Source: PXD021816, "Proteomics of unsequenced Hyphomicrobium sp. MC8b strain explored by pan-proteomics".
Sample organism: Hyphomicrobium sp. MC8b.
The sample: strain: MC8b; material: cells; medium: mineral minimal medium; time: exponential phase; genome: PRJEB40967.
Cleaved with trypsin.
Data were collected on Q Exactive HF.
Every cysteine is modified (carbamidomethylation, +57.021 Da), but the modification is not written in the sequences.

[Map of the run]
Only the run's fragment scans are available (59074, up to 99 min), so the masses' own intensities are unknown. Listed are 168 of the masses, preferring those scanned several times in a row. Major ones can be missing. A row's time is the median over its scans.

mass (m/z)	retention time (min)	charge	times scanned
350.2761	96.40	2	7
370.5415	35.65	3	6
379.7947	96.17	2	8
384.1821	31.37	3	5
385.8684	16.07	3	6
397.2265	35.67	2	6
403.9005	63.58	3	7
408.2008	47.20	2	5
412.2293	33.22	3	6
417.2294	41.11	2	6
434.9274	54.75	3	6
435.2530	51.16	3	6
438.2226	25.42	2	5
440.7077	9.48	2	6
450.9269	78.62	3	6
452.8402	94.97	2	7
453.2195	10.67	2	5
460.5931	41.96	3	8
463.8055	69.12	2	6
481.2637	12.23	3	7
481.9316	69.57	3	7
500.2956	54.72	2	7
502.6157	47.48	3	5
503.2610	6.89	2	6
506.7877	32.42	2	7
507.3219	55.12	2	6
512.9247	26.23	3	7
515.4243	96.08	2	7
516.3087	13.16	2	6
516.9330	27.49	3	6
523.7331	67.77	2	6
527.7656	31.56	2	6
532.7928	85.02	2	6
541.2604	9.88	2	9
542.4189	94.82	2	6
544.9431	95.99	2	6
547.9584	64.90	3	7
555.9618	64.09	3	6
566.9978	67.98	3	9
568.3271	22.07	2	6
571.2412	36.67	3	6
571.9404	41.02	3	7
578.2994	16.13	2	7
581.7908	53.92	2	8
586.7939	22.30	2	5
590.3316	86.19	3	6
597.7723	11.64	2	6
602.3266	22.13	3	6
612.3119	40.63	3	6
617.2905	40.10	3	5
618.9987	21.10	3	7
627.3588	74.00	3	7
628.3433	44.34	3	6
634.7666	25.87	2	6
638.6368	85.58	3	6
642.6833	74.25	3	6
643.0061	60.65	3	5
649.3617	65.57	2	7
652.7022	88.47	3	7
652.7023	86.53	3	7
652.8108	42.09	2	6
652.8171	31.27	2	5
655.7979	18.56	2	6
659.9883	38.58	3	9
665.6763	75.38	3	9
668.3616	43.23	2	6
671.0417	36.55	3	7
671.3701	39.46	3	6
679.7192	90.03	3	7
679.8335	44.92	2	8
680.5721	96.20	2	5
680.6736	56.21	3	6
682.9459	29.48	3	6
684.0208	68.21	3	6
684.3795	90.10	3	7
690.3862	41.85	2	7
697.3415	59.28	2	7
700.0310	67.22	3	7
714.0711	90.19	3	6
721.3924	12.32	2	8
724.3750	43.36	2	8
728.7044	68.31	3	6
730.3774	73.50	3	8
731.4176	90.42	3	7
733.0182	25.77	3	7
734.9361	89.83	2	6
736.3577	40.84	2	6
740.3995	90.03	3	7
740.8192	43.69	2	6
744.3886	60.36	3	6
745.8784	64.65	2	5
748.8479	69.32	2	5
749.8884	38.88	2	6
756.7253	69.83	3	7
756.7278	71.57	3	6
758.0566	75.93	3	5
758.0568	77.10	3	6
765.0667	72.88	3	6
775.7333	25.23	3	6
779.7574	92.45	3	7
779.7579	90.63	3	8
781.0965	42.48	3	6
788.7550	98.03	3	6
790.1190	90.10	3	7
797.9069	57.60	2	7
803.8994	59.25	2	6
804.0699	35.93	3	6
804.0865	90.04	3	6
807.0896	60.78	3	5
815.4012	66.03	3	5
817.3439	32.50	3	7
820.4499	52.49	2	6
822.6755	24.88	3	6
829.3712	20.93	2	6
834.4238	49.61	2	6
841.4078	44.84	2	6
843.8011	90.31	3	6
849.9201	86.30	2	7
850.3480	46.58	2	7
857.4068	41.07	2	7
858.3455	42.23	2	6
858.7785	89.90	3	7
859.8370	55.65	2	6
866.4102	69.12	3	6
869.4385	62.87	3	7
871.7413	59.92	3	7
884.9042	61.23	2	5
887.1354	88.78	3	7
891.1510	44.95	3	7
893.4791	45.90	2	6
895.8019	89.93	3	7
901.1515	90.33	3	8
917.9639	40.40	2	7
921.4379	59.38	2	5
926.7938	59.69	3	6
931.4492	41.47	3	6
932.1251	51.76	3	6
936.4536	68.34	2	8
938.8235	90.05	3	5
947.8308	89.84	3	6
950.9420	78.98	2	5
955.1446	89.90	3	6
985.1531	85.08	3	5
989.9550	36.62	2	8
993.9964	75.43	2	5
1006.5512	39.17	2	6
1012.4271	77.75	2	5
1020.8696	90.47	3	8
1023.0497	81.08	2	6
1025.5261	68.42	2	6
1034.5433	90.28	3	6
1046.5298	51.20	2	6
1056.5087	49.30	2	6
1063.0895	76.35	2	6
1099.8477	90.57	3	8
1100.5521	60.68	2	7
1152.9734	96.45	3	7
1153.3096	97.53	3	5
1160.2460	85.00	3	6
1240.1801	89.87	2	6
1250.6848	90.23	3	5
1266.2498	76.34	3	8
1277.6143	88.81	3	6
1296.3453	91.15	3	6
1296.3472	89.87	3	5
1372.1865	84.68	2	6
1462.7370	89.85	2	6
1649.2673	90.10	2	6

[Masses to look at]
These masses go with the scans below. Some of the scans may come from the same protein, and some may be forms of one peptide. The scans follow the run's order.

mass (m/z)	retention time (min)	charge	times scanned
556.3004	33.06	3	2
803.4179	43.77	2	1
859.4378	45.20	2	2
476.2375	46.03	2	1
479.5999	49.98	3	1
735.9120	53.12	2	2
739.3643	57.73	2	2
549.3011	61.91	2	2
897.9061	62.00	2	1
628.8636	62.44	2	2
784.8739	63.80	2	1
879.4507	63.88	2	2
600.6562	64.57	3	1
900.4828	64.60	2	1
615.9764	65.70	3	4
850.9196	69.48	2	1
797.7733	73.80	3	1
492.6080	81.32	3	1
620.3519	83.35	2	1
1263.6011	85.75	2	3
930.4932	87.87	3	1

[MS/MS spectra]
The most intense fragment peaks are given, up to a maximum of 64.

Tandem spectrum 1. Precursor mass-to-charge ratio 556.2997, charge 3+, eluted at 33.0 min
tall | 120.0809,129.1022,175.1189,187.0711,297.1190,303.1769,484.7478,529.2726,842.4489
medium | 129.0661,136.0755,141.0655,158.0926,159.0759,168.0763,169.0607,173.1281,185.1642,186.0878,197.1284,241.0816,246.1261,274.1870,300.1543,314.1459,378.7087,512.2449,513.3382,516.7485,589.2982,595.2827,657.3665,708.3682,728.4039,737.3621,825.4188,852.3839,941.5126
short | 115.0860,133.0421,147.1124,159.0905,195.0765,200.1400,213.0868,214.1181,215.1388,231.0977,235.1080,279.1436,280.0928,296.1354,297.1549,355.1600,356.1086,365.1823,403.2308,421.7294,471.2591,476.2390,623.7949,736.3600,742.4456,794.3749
Peptide call: QGQIGELVNAKPEQR - 99%
Protein: Chromosome partition protein Smc (smc, N0B6N4, Hyphomicrobium denitrificans)
Fragment annotation: 158.09 = a2, 159.08 = internal GE-CO, 168.08 = b2-H2O, 169.06 = b2-NH3, 175.12 = y1, 186.09 = b2, 187.07 = internal GE, 200.14 = internal AK, 214.12 = internal VN, 296.14 = b3-H2O, 297.12 = b3-NH3, 300.15 = internal IGE, 303.18 = y2, 314.15 = b3, 355.16 = internal PEQ, 421.73 = y7(2+), 471.26 = y8(2+), 512.24 = y4-NH3, 529.27 = y4, 595.28 = b6-H2O, 657.37 = y5, 708.37 = b7-H2O, 728.40 = y6, 825.42 = y7-NH3, 842.45 = y7, 941.51 = y8

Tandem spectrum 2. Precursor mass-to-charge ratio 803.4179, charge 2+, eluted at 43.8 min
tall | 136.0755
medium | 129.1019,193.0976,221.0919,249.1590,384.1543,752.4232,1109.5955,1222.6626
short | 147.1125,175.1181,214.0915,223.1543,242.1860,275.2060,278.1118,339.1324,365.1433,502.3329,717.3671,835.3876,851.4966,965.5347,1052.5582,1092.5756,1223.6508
Peptide call: GYYLGSNVSYNLKK - 99%
Protein: DNA-binding transcriptional regulator, MarR family (SAMN04488557_1931, A0A1I7NF94, Hyphomicrobium facile)
Fragment annotation: 129.10 = y1-H2O, 136.08 = immonium Y, 147.11 = y1, 193.10 = a2, 221.09 = b2, 242.19 = internal LK, 275.21 = y2, 278.11 = internal YN, 365.14 = internal SYN, 384.15 = b3, 502.33 = y4, 752.42 = y6, 851.50 = y7, 965.53 = y8, 1052.56 = y9, 1092.58 = y10-NH3, 1109.60 = y10, 1222.66 = y11

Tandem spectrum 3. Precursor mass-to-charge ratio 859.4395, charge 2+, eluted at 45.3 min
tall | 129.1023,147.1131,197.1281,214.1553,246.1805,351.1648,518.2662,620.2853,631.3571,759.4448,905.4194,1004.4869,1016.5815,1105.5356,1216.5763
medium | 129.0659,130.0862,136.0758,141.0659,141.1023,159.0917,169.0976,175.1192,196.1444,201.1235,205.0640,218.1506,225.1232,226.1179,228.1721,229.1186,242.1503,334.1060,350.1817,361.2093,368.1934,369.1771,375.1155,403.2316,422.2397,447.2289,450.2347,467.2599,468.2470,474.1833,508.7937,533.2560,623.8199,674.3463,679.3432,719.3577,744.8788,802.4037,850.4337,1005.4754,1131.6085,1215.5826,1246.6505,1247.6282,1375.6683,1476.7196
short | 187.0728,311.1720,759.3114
Peptide call: QLGSVQTVGEVSGDDVK - 90%
Protein: a variant or close relative of DNA-binding transcriptional regulator, MarR family (SAMN04488557_1931, A0A1I7NF94, Hyphomicrobium facile)
Fragment annotation: 129.10 = y1-H2O, 130.09 = y1-NH3, 147.11 = y1, 187.07 = internal GE, 201.12 = internal TV, 214.16 = a2, 225.12 = b2-NH3, 228.17 = y2-H2O, 229.12 = internal EV, 242.15 = b2, 246.18 = y2, 361.21 = y3, 368.19 = b4-H2O, 369.18 = b4-NH3, 375.12 = internal SGDD, 467.26 = b5-H2O, 468.25 = b5-NH3, 533.26 = y5, 620.29 = y6, 719.36 = y7, 850.43 = parent-H2O(2+), 905.42 = y9, 1004.49 = y10, 1105.54 = y11, 1215.58 = y12-H2O, 1216.58 = y12-NH3, 1476.72 = y15

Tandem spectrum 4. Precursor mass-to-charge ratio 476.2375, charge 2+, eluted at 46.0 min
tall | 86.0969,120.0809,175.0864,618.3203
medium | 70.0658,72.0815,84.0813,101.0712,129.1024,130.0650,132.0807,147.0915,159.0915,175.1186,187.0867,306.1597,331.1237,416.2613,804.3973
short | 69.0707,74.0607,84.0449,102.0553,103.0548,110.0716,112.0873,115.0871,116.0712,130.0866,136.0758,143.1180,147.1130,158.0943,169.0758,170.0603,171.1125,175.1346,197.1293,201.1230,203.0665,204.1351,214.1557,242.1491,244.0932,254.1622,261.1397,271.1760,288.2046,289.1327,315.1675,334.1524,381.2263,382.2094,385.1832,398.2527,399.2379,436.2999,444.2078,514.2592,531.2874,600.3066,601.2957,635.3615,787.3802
Peptide call: FWSDQIR - 99%
Protein: DNA-binding transcriptional regulator, MarR family (SAMN04488557_1931, A0A1I7NF94, Hyphomicrobium facile)
Fragment annotation: 84.04 = immonium Q-NH3, 86.10 = immonium L/I, 101.07 = immonium Q, 112.09 = immonium R-NH3, 120.08 = immonium F, 158.09 = y1-NH3, 159.09 = immonium W, 175.12 = y1, 203.07 = internal SD, 214.16 = internal QI-CO, 242.15 = internal QI, 244.09 = internal DQ, 271.18 = y2-NH3, 288.20 = y2, 306.16 = a2, 331.12 = internal SDQ, 334.15 = b2, 398.25 = y3-H2O, 399.24 = y3-NH3, 416.26 = y3, 444.21 = internal SDQI, 514.26 = y4-NH3, 531.29 = y4, 600.31 = y5-H2O, 601.30 = y5-NH3, 618.32 = y5, 804.40 = y6

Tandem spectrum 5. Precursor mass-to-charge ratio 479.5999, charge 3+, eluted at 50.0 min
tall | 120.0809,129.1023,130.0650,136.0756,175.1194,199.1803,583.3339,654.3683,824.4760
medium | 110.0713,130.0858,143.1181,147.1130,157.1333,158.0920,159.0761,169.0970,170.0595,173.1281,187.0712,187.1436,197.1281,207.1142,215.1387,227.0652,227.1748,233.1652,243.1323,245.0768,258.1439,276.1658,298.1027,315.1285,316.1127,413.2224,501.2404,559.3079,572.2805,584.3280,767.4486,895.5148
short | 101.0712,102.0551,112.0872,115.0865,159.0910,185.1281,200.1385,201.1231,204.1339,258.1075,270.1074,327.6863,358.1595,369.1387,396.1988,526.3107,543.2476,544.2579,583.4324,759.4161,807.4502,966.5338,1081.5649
Peptide call: ILEDAAGIAGLHTR - 99%
Protein: Chromosome partition protein Smc (smc, N0B6N4, Hyphomicrobium denitrificans)
Fragment annotation: 102.06 = immonium E, 110.07 = immonium H, 112.09 = immonium R-NH3, 157.13 = internal IA-CO, 158.09 = y1-NH3, 159.08 = internal DA-CO, 175.12 = y1, 185.13 = internal IA, 187.07 = internal DA, 199.18 = a2, 207.11 = y3(2+), 215.14 = internal LE-CO, 227.07 = internal ED-H2O, 227.17 = b2, 243.13 = internal LE, 245.08 = internal ED, 258.11 = internal DAA, 276.17 = y2, 298.10 = internal EDA-H2O, 315.13 = internal DAAG, 316.11 = internal EDA, 327.69 = y6(2+), 358.16 = internal LED, 396.20 = y3-NH3, 413.22 = y3, 526.31 = y4, 583.33 = y5, 654.37 = y6, 767.45 = y7, 807.45 = y8-NH3, 824.48 = y8, 895.51 = y9, 966.53 = y10, 1081.56 = y11

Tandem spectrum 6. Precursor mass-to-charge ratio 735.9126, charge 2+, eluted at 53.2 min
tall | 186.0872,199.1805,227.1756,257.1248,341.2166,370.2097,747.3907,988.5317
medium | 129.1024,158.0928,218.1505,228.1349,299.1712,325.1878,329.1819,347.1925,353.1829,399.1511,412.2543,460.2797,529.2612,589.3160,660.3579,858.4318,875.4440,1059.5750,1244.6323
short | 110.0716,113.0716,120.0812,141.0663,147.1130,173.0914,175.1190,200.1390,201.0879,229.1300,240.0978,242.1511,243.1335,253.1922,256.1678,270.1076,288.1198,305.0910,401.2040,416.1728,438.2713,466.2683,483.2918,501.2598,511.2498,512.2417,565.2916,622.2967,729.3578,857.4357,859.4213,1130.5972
Peptide call: LINAAIQSAEIEAK - 99%
Fragment annotation: 129.10 = y1-H2O, 147.11 = y1, 158.09 = internal NA-CO, 173.09 = internal AE-CO, 186.09 = internal NA, 199.18 = a2, 200.14 = y2-H2O, 201.09 = internal AE, 218.15 = y2, 227.18 = b2, 228.13 = internal IN, 242.15 = internal IQ, 243.13 = internal EI, 256.17 = internal AAI, 257.12 = internal NAA, 270.11 = internal SAE-H2O, 288.12 = internal SAE, 299.17 = internal INA, 329.18 = y3-H2O, 341.22 = b3, 347.19 = y3, 370.21 = internal INAA, 401.20 = internal SAEI, 412.25 = b4, 460.28 = y4, 466.27 = b5-NH3, 483.29 = b5, 589.32 = y5, 660.36 = y6, 747.39 = y7, 857.44 = y8-H2O, 858.43 = y8-NH3, 875.44 = y8, 988.53 = y9, 1059.58 = y10, 1130.60 = y11, 1244.63 = y12

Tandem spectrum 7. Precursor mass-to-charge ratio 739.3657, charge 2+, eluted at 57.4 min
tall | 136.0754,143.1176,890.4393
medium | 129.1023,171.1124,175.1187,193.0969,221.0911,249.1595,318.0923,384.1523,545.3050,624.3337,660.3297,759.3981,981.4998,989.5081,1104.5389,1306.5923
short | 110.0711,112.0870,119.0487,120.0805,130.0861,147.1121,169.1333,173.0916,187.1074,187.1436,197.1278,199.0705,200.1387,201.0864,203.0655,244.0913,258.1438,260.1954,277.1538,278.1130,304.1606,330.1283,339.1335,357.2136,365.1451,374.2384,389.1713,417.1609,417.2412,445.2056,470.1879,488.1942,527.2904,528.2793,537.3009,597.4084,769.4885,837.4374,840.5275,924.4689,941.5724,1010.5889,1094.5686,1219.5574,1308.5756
Compared with scan 2, this peptide measures about 128.10 Da lighter. Shared peaks include that scan's b2, b3 and y1. Moved by the same mass: scan 2's y4 to 374.24 (y3 here), y6 to 624.33 (y5 here), y8 to 837.44 (y7 here), y9 to 924.47 (y8 here), y10 to 981.50 (y9 here).
Peptide call: GYYLGSNVSYNLK - 90%
Protein: DNA-binding transcriptional regulator, MarR family (SAMN04488557_1931, A0A1I7NF94, Hyphomicrobium facile)
Fragment annotation: 129.10 = y1-H2O, 130.09 = y1-NH3, 136.08 = immonium Y, 147.11 = y1, 193.10 = a2, 221.09 = b2, 258.14 = internal LGS, 260.20 = y2, 357.21 = y3-NH3, 365.15 = internal SYN, 374.24 = y3, 384.15 = b3, 537.30 = y4, 624.33 = y5, 837.44 = y7, 924.47 = y8, 981.50 = y9, 1094.57 = y10

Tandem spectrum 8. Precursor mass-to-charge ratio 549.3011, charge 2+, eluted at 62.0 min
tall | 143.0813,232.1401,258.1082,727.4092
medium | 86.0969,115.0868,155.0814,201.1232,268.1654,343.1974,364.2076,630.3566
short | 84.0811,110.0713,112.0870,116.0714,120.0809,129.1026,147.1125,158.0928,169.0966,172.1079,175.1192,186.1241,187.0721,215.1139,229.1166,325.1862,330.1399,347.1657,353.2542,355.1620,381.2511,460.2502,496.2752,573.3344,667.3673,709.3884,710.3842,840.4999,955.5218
Peptide call: AADIPGLLDGR - 99%
Protein: Signal peptide peptidase SppA, 36K type (HYPDE_34598, N0BDN1, Hyphomicrobium denitrificans)
Fragment annotation: 86.10 = immonium L/I, 112.09 = immonium R-NH3, 115.09 = a2, 143.08 = b2, 155.08 = internal PG, 158.09 = y1-NH3, 175.12 = y1, 187.07 = internal AD, 201.12 = internal DI-CO, 215.11 = y2-NH3, 229.12 = internal DI, 232.14 = y2, 258.11 = b3, 268.17 = internal IPG, 330.14 = y3-NH3, 347.17 = y3, 364.21 = y7(2+), 381.25 = internal IPGL, 460.25 = y4, 496.28 = internal PGLLD, 573.33 = y5, 630.36 = y6, 710.38 = y7-NH3, 727.41 = y7, 840.50 = y8, 955.52 = y9

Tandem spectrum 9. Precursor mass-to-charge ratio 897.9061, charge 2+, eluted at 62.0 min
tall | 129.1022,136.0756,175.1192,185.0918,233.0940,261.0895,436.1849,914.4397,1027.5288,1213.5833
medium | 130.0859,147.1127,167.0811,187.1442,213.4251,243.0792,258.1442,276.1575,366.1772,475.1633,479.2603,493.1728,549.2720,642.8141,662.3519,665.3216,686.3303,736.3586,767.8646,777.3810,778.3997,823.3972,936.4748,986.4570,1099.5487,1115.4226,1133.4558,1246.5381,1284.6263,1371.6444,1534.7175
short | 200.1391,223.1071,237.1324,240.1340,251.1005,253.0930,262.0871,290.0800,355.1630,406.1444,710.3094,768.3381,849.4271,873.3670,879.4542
Peptide call: EMYSAGELHDLICEK - 99%
Protein: Glutaredoxin (SAMN04488557_1181, A0A1I7N3A0, Hyphomicrobium facile)
Fragment annotation: 129.10 = y1-H2O, 130.09 = y1-NH3, 136.08 = immonium Y, 147.11 = y1, 223.11 = internal YS-CO, 233.09 = a2, 243.08 = b2-H2O, 251.10 = internal YS, 253.09 = internal HD, 258.14 = y2-H2O, 261.09 = b2, 262.09 = internal CE-CO, 276.16 = y2, 290.08 = internal CE, 366.18 = internal LHD, 406.14 = b3-H2O, 436.18 = y3, 479.26 = internal LHDL, 493.17 = b4-H2O, 549.27 = y4, 642.81 = y11(2+), 662.35 = y5, 686.33 = y12(2+), 767.86 = y13(2+), 777.38 = y6, 914.44 = y7, 1027.53 = y8, 1133.46 = b10, 1213.58 = y10, 1246.54 = b11, 1284.63 = y11, 1371.64 = y12, 1534.72 = y13

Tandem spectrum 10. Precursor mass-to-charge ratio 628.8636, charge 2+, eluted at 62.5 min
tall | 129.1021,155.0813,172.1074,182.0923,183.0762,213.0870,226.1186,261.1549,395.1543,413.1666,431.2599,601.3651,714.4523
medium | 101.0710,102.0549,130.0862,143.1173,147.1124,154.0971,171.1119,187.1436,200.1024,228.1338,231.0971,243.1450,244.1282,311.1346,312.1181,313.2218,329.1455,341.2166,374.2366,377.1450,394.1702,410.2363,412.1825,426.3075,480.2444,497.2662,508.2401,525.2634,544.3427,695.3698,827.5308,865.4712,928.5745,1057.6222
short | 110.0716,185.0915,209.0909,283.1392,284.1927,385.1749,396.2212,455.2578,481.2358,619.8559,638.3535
Peptide call: QAETLIGLGLNK - 99%
Protein: Large ribosomal subunit protein uL30 (rpmD, N0BCD3, Hyphomicrobium denitrificans)
Fragment annotation: 101.07 = a1, 102.05 = immonium E, 129.10 = y1-H2O, 130.09 = y1-NH3, 143.12 = internal IG-CO, 147.11 = y1, 171.11 = internal IG, 172.11 = a2, 182.09 = b2-H2O, 183.08 = b2-NH3, 200.10 = b2, 213.09 = internal ET-H2O, 228.13 = internal LN, 231.10 = internal ET, 243.15 = y2-H2O, 244.13 = y2-NH3, 261.15 = y2, 311.13 = b3-H2O, 312.12 = b3-NH3, 329.15 = b3, 341.22 = internal IGLG, 374.24 = y3, 412.18 = b4-H2O, 413.17 = b4-NH3, 431.26 = y4, 525.26 = b5-H2O, 544.34 = y5, 601.37 = y6, 619.86 = parent-H2O(2+), 638.35 = b6-H2O, 695.37 = b7-H2O, 714.45 = y7, 827.53 = y8, 865.47 = b9-H2O, 928.57 = y9, 1057.62 = y10

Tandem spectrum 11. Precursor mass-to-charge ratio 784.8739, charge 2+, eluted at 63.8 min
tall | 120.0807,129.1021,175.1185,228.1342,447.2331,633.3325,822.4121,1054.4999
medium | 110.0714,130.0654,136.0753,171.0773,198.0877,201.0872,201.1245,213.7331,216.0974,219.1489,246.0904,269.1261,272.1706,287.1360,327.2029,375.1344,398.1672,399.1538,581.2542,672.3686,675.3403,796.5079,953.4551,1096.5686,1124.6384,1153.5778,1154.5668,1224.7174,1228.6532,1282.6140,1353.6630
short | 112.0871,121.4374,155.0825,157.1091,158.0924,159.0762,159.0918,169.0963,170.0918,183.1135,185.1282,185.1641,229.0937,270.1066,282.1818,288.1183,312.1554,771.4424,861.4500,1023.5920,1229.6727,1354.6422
Peptide call: QSAEVTMFLDNSAR - 99%
Protein: Chromosome partition protein Smc (smc, N0B6N4, Hyphomicrobium denitrificans)
Fragment annotation: 112.09 = immonium R-NH3, 120.08 = immonium F, 157.11 = y1-H2O, 158.09 = y1-NH3, 159.08 = internal SA, 175.12 = y1, 183.11 = internal VT-H2O, 198.09 = b2-H2O, 201.09 = internal AE, 201.12 = internal VT, 216.10 = b2, 269.13 = b3-H2O, 270.11 = b3-NH3, 287.14 = b3, 288.12 = internal SAE, 398.17 = b4-H2O, 399.15 = b4-NH3, 447.23 = y4, 675.34 = y6, 822.41 = y7, 953.46 = y8, 1054.50 = y9, 1153.58 = y10, 1282.61 = y11, 1353.66 = y12

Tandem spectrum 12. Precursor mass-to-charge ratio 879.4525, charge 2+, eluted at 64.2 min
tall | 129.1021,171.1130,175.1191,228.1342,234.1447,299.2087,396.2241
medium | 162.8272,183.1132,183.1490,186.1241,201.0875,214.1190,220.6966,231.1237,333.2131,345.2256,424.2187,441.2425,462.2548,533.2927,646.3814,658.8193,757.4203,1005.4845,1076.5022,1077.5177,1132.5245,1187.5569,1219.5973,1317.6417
Peptide call: LGGVNLQADEDLAEVSK - 99%
Protein: Chromosome partition protein Smc (smc, N0B6N4, Hyphomicrobium denitrificans)
Fragment annotation: 129.10 = y1-H2O, 171.11 = b2, 186.12 = internal VN-CO, 201.09 = internal AE, 214.12 = internal VN, 228.13 = b3, 234.14 = y2, 333.21 = y3, 424.22 = b5-NH3, 441.24 = b5, 462.25 = y4, 533.29 = y5, 646.38 = y6, 1076.50 = y10, 1317.64 = y12

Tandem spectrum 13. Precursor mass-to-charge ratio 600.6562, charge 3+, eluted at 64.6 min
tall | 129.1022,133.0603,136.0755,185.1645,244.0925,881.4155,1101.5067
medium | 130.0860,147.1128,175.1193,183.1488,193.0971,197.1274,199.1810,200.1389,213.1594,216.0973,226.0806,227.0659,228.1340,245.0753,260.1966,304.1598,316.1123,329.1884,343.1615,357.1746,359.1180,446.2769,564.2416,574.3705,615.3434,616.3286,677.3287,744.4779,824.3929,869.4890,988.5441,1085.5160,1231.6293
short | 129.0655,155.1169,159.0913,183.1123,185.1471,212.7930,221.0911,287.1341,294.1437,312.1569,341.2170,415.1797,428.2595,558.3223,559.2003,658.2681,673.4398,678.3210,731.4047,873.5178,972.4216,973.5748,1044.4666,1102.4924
Peptide call: LVDQIGGEDEAVKWLK - 99%
Protein: Signal peptide peptidase SppA, 36K type (HYPDE_34598, N0BDN1, Hyphomicrobium denitrificans)
Fragment annotation: 129.10 = y1-H2O, 130.09 = y1-NH3, 147.11 = y1, 159.09 = immonium W, 185.16 = a2, 213.16 = b2, 226.08 = internal GGE-H2O, 228.13 = internal IGG, 244.09 = internal GGE, 260.20 = y2, 316.11 = internal DEA, 343.16 = internal VDQ, 357.17 = internal DQI, 359.12 = internal GGED, 415.18 = internal DEAV, 428.26 = y7-H2O(2+), 446.28 = y3, 574.37 = y4, 673.44 = y5, 744.48 = y6, 873.52 = y7, 988.54 = y8, 1231.63 = y11

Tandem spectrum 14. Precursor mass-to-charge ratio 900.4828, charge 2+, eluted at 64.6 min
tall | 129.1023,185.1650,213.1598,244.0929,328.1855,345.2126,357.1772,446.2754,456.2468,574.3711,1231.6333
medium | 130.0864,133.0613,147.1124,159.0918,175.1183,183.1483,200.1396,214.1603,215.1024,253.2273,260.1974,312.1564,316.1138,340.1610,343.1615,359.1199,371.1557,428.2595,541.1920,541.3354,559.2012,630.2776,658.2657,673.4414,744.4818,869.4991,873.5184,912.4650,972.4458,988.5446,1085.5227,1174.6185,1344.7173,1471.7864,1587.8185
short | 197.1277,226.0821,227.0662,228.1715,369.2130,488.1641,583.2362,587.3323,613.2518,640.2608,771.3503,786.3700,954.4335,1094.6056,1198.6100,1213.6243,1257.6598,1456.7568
The same neutral mass as scan 13, in a different charge state and at about the same time. Shared peaks include that scan's y2, y3, y4, y5, y6, y7, y8 and y11.
Peptide call: LVDQIGGEDEAVKWLK - 99%
Protein: Signal peptide peptidase SppA, 36K type (HYPDE_34598, N0BDN1, Hyphomicrobium denitrificans)
Fragment annotation: 129.10 = y1-H2O, 130.09 = y1-NH3, 147.11 = y1, 159.09 = immonium W, 185.17 = a2, 213.16 = b2, 215.10 = internal VD, 228.17 = internal VK, 244.09 = internal DQ, 260.20 = y2, 316.11 = internal DEA, 328.19 = b3, 343.16 = internal VDQ, 357.18 = internal DQI, 359.12 = internal GGED, 446.28 = y3, 456.25 = b4, 574.37 = y4, 673.44 = y5, 744.48 = y6, 873.52 = y7, 988.54 = y8, 1174.62 = y10, 1213.62 = y11-H2O, 1231.63 = y11, 1344.72 = y12, 1587.82 = y14

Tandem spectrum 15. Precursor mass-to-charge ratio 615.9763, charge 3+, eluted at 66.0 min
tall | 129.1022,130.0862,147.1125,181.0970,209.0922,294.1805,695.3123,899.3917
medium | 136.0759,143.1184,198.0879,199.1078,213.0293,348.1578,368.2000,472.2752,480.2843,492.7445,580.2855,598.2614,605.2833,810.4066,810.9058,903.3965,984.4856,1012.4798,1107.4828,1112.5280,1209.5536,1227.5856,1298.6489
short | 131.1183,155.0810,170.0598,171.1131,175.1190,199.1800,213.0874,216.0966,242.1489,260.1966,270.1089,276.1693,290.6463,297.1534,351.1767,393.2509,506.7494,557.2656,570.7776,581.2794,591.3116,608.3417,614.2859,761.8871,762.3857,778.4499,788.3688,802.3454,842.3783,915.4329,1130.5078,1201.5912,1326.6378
Peptide call: not identified

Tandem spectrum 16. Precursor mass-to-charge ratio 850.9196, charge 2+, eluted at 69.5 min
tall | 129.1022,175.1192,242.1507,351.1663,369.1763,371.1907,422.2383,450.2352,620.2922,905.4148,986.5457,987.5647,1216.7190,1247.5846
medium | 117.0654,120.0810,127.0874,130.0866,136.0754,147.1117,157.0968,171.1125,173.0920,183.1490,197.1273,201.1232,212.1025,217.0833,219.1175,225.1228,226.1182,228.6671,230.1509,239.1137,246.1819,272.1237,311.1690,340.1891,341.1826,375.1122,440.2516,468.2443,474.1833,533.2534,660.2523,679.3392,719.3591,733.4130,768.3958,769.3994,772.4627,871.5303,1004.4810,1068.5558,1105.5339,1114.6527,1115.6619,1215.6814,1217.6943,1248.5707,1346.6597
Against scan 3, the neutral mass is about 17.04 Da lighter. Shared peaks include that scan's y1, y2, y5, y6, y7, y9, y10 and y11.
Peptide call: [Gln->pyro-Glu]-QLGSVQTVGEVSGDDVK - 99%
Protein: a variant or close relative of DNA-binding transcriptional regulator, MarR family (SAMN04488557_1931, A0A1I7NF94, Hyphomicrobium facile)
Fragment annotation: 129.10 = y1-H2O, 130.09 = y1-NH3, 147.11 = y1, 197.13 = a2, 225.12 = b2, 246.18 = y2, 341.18 = a4, 351.17 = b4-H2O, 369.18 = b4, 375.11 = internal SGDD, 440.25 = a5, 450.24 = b5-H2O, 468.24 = b5, 533.25 = y5, 620.29 = y6, 679.34 = b7-H2O, 719.36 = y7, 905.41 = y9, 1004.48 = y10, 1105.53 = y11

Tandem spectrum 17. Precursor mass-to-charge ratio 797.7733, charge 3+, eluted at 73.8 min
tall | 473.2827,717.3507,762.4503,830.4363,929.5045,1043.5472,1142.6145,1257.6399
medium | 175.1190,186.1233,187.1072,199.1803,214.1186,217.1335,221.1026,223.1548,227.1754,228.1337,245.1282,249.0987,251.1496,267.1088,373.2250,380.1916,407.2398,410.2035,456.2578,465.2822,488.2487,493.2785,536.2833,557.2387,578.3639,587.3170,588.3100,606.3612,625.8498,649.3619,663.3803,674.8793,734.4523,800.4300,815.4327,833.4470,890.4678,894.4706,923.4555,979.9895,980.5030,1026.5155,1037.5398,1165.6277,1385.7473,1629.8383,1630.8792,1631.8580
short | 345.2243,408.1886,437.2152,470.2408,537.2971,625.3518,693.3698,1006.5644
Peptide call: ILEHLGVPFKDVNVLEDQGIR - 99%
Protein: Glutaredoxin (SAMN04488557_1181, A0A1I7N3A0, Hyphomicrobium facile)
Fragment annotation: 175.12 = y1, 186.12 = internal VN-CO, 199.18 = a2, 214.12 = internal VN, 217.13 = internal PF-CO, 223.15 = internal HL-CO, 227.18 = b2, 245.13 = internal PF, 249.10 = internal EH-H2O, 251.15 = internal HL, 267.11 = internal EH, 345.22 = y3, 373.23 = internal PFK, 380.19 = internal LEH, 407.24 = internal HLGV, 437.22 = internal EHLG, 456.26 = y4-NH3, 465.28 = a4, 473.28 = y4, 488.25 = internal PFKD, 493.28 = b4, 578.36 = a5, 587.32 = internal PFKDV, 588.31 = y5, 606.36 = b5, 625.35 = b11(2+), 625.85 = b11(2+) 13C, 663.38 = b6, 674.88 = b12(2+), 693.37 = y12(2+), 717.35 = y6, 734.45 = a7, 762.45 = b7, 815.43 = y14(2+), 830.44 = y7, 929.50 = y8, 1006.56 = b9, 1026.52 = y9-NH3, 1043.55 = y9, 1142.61 = y10, 1257.64 = y11, 1385.75 = y12

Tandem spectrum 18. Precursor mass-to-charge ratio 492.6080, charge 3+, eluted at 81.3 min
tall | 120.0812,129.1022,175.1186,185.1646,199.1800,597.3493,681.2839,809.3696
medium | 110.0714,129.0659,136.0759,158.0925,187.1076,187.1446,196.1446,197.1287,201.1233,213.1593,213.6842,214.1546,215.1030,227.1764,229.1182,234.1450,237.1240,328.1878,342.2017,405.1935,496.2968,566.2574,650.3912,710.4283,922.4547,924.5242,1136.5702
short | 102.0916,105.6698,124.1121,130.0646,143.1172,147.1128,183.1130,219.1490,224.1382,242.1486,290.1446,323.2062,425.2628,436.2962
Peptide call: LLLDVIKDEFDR - 99%
Protein: DNA-binding transcriptional regulator, MarR family (SAMN04488557_1931, A0A1I7NF94, Hyphomicrobium facile)
Fragment annotation: 120.08 = immonium F, 158.09 = y1-NH3, 175.12 = y1, 185.16 = internal VI-CO, 187.11 = internal DV-CO, 199.18 = a2, 201.12 = internal LD-CO, 213.16 = internal VI, 215.10 = internal DV, 227.18 = b2, 229.12 = internal LD, 290.14 = y2, 328.19 = internal LDV, 342.20 = internal LLD, 405.19 = y6(2+), 566.26 = y4, 681.28 = y5, 809.37 = y6, 922.45 = y7, 1136.57 = y9

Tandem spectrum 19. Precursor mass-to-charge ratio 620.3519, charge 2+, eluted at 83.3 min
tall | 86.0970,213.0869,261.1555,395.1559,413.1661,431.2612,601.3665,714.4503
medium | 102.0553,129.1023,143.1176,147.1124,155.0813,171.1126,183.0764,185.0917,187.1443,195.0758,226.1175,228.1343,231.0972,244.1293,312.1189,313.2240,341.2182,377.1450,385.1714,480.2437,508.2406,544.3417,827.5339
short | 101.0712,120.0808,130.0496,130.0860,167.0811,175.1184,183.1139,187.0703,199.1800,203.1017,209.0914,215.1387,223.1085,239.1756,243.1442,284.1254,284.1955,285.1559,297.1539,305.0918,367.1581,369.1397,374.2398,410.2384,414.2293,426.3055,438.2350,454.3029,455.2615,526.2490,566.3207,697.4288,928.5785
Compared with scan 10, this peptide measures about 17.02 Da lighter. Shared peaks include scan 10's y2, y3, y4, y5, y6, y7, y8 and y9. Moved by the same mass: scan 10's b2 to 183.08, b3 to 312.12.
Peptide call: [Gln->pyro-Glu]-QAETLIGLGLNK - 99%
Protein: Large ribosomal subunit protein uL30 (rpmD, N0BCD3, Hyphomicrobium denitrificans)
Fragment annotation: 86.10 = immonium L/I, 101.07 = immonium Q, 102.06 = immonium E, 129.10 = y1-H2O, 130.09 = y1-NH3, 143.12 = internal IG-CO, 147.11 = y1, 155.08 = a2, 171.11 = internal IG, 183.08 = b2, 187.14 = internal TL-CO, 203.10 = internal ET-CO, 213.09 = internal ET-H2O, 215.14 = internal TL, 228.13 = internal LN, 231.10 = internal ET, 243.14 = y2-H2O, 244.13 = y2-NH3, 261.16 = y2, 284.13 = a3, 284.20 = internal LIG, 285.16 = internal GLN, 312.12 = b3, 341.22 = internal IGLG, 374.24 = y3, 385.17 = a4, 395.16 = b4-H2O, 413.17 = b4, 431.26 = y4, 508.24 = b5-H2O, 526.25 = b5, 544.34 = y5, 601.37 = y6, 697.43 = y7-NH3, 714.45 = y7, 827.53 = y8, 928.58 = y9

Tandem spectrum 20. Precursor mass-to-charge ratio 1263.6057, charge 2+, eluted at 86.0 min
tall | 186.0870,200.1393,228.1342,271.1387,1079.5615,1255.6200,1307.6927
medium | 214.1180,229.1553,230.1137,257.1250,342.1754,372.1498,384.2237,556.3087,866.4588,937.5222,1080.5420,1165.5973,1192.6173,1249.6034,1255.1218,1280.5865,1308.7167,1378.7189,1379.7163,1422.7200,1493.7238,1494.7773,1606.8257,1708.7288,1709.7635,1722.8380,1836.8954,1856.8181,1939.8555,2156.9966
Peptide call: no peptide assigned

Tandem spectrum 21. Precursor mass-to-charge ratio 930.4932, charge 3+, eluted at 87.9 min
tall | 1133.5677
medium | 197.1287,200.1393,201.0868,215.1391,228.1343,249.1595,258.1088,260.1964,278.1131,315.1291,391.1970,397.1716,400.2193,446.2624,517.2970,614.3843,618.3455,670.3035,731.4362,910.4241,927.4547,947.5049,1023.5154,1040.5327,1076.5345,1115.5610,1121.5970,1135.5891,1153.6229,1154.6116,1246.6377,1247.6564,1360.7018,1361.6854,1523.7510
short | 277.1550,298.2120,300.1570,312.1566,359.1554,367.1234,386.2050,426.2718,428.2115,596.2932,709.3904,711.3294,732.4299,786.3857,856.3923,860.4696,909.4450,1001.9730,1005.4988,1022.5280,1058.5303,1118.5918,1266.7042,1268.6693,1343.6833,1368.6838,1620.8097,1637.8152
Peptide call: GGAELNSVQALLLYNIGESELTAGELK - 99%
Protein: DNA-binding transcriptional regulator, MarR family (SAMN04488557_1931, A0A1I7NF94, Hyphomicrobium facile)
Fragment annotation: 197.13 = internal LT-H2O, 200.14 = internal LN-CO, 201.09 = internal AE, 215.14 = internal LT, 228.13 = internal LN, 249.16 = internal LY-CO, 258.11 = internal GAE, 260.20 = y2, 277.16 = internal LY, 278.11 = internal YN, 298.21 = internal ALL, 300.16 = internal IGE, 315.13 = b4, 359.16 = internal TAGE, 386.21 = internal SVQA, 391.20 = internal LYN, 400.22 = a5, 426.27 = internal QALL, 428.21 = b5, 446.26 = y4, 517.30 = y5, 618.35 = y6, 711.33 = b8-NH3, 731.44 = y7, 860.47 = y8, 909.45 = b10-H2O, 910.42 = b10-NH3, 927.45 = b10, 947.50 = y9, 1022.53 = b11-H2O, 1023.52 = b11-NH3, 1040.53 = b11, 1058.53 = y10-H2O, 1076.53 = y10, 1115.56 = y11-H2O, 1133.57 = y11, 1135.59 = b12-H2O, 1153.62 = b12, 1246.64 = y12, 1266.70 = b13, 1343.68 = y13-NH3, 1360.70 = y13, 1523.75 = y14

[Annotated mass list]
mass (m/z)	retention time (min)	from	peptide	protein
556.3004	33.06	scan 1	QGQIGELVNAKPEQR	smc
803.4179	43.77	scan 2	GYYLGSNVSYNLKK	DNA-binding transcriptional regulator, MarR family (A0A1I7NF94)
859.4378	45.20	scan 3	QLGSVQTVGEVSGDDVK	a variant or close relative of DNA-binding transcriptional regulator, MarR family (A0A1I7NF94)
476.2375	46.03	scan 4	FWSDQIR	DNA-binding transcriptional regulator, MarR family (A0A1I7NF94)
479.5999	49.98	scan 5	ILEDAAGIAGLHTR	smc
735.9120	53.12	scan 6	LINAAIQSAEIEAK	-
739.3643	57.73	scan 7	GYYLGSNVSYNLK	DNA-binding transcriptional regulator, MarR family (A0A1I7NF94)
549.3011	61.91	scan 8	AADIPGLLDGR	Signal peptide peptidase SppA, 36K type (N0BDN1)
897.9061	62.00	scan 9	EMYSAGELHDLICEK	Glutaredoxin (A0A1I7N3A0)
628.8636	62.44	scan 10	QAETLIGLGLNK	rpmD
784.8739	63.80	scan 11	QSAEVTMFLDNSAR	smc
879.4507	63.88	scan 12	LGGVNLQADEDLAEVSK	smc
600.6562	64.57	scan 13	LVDQIGGEDEAVKWLK	Signal peptide peptidase SppA, 36K type (N0BDN1)
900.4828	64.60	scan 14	LVDQIGGEDEAVKWLK	Signal peptide peptidase SppA, 36K type (N0BDN1)
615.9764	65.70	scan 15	unknown	-
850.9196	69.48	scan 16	[Gln->pyro-Glu]-QLGSVQTVGEVSGDDVK	a variant or close relative of DNA-binding transcriptional regulator, MarR family (A0A1I7NF94)
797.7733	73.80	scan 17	ILEHLGVPFKDVNVLEDQGIR	Glutaredoxin (A0A1I7N3A0)
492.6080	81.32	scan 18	LLLDVIKDEFDR	DNA-binding transcriptional regulator, MarR family (A0A1I7NF94)
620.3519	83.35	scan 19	[Gln->pyro-Glu]-QAETLIGLGLNK	rpmD
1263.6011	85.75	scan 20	unknown	-
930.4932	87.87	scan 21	GGAELNSVQALLLYNIGESELTAGELK	DNA-binding transcriptional regulator, MarR family (A0A1I7NF94)

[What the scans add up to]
- Scans 1, 5, 11 and 12: 4 peptides of Chromosome partition protein Smc (smc, N0B6N4, Hyphomicrobium denitrificans). These scans cover residues 76-89, 146-160, 163-176 and 945-961 of its 1153 residues.
- Scans 2, 3, 4, 7, 16, 18 and 21: 6 peptides of DNA-binding transcriptional regulator, MarR family (SAMN04488557_1931, A0A1I7NF94, Hyphomicrobium facile) or of its close relatives.
- Scans 8, 13 and 14: 2 peptides of Signal peptide peptidase SppA, 36K type (HYPDE_34598, N0BDN1, Hyphomicrobium denitrificans). These scans cover residues 227-237 and 249-264 of its 334 residues.
- Scans 9 and 17: 2 peptides of Glutaredoxin (SAMN04488557_1181, A0A1I7N3A0, Hyphomicrobium facile). These scans cover residues 41-61 and 91-105 of its 114 residues.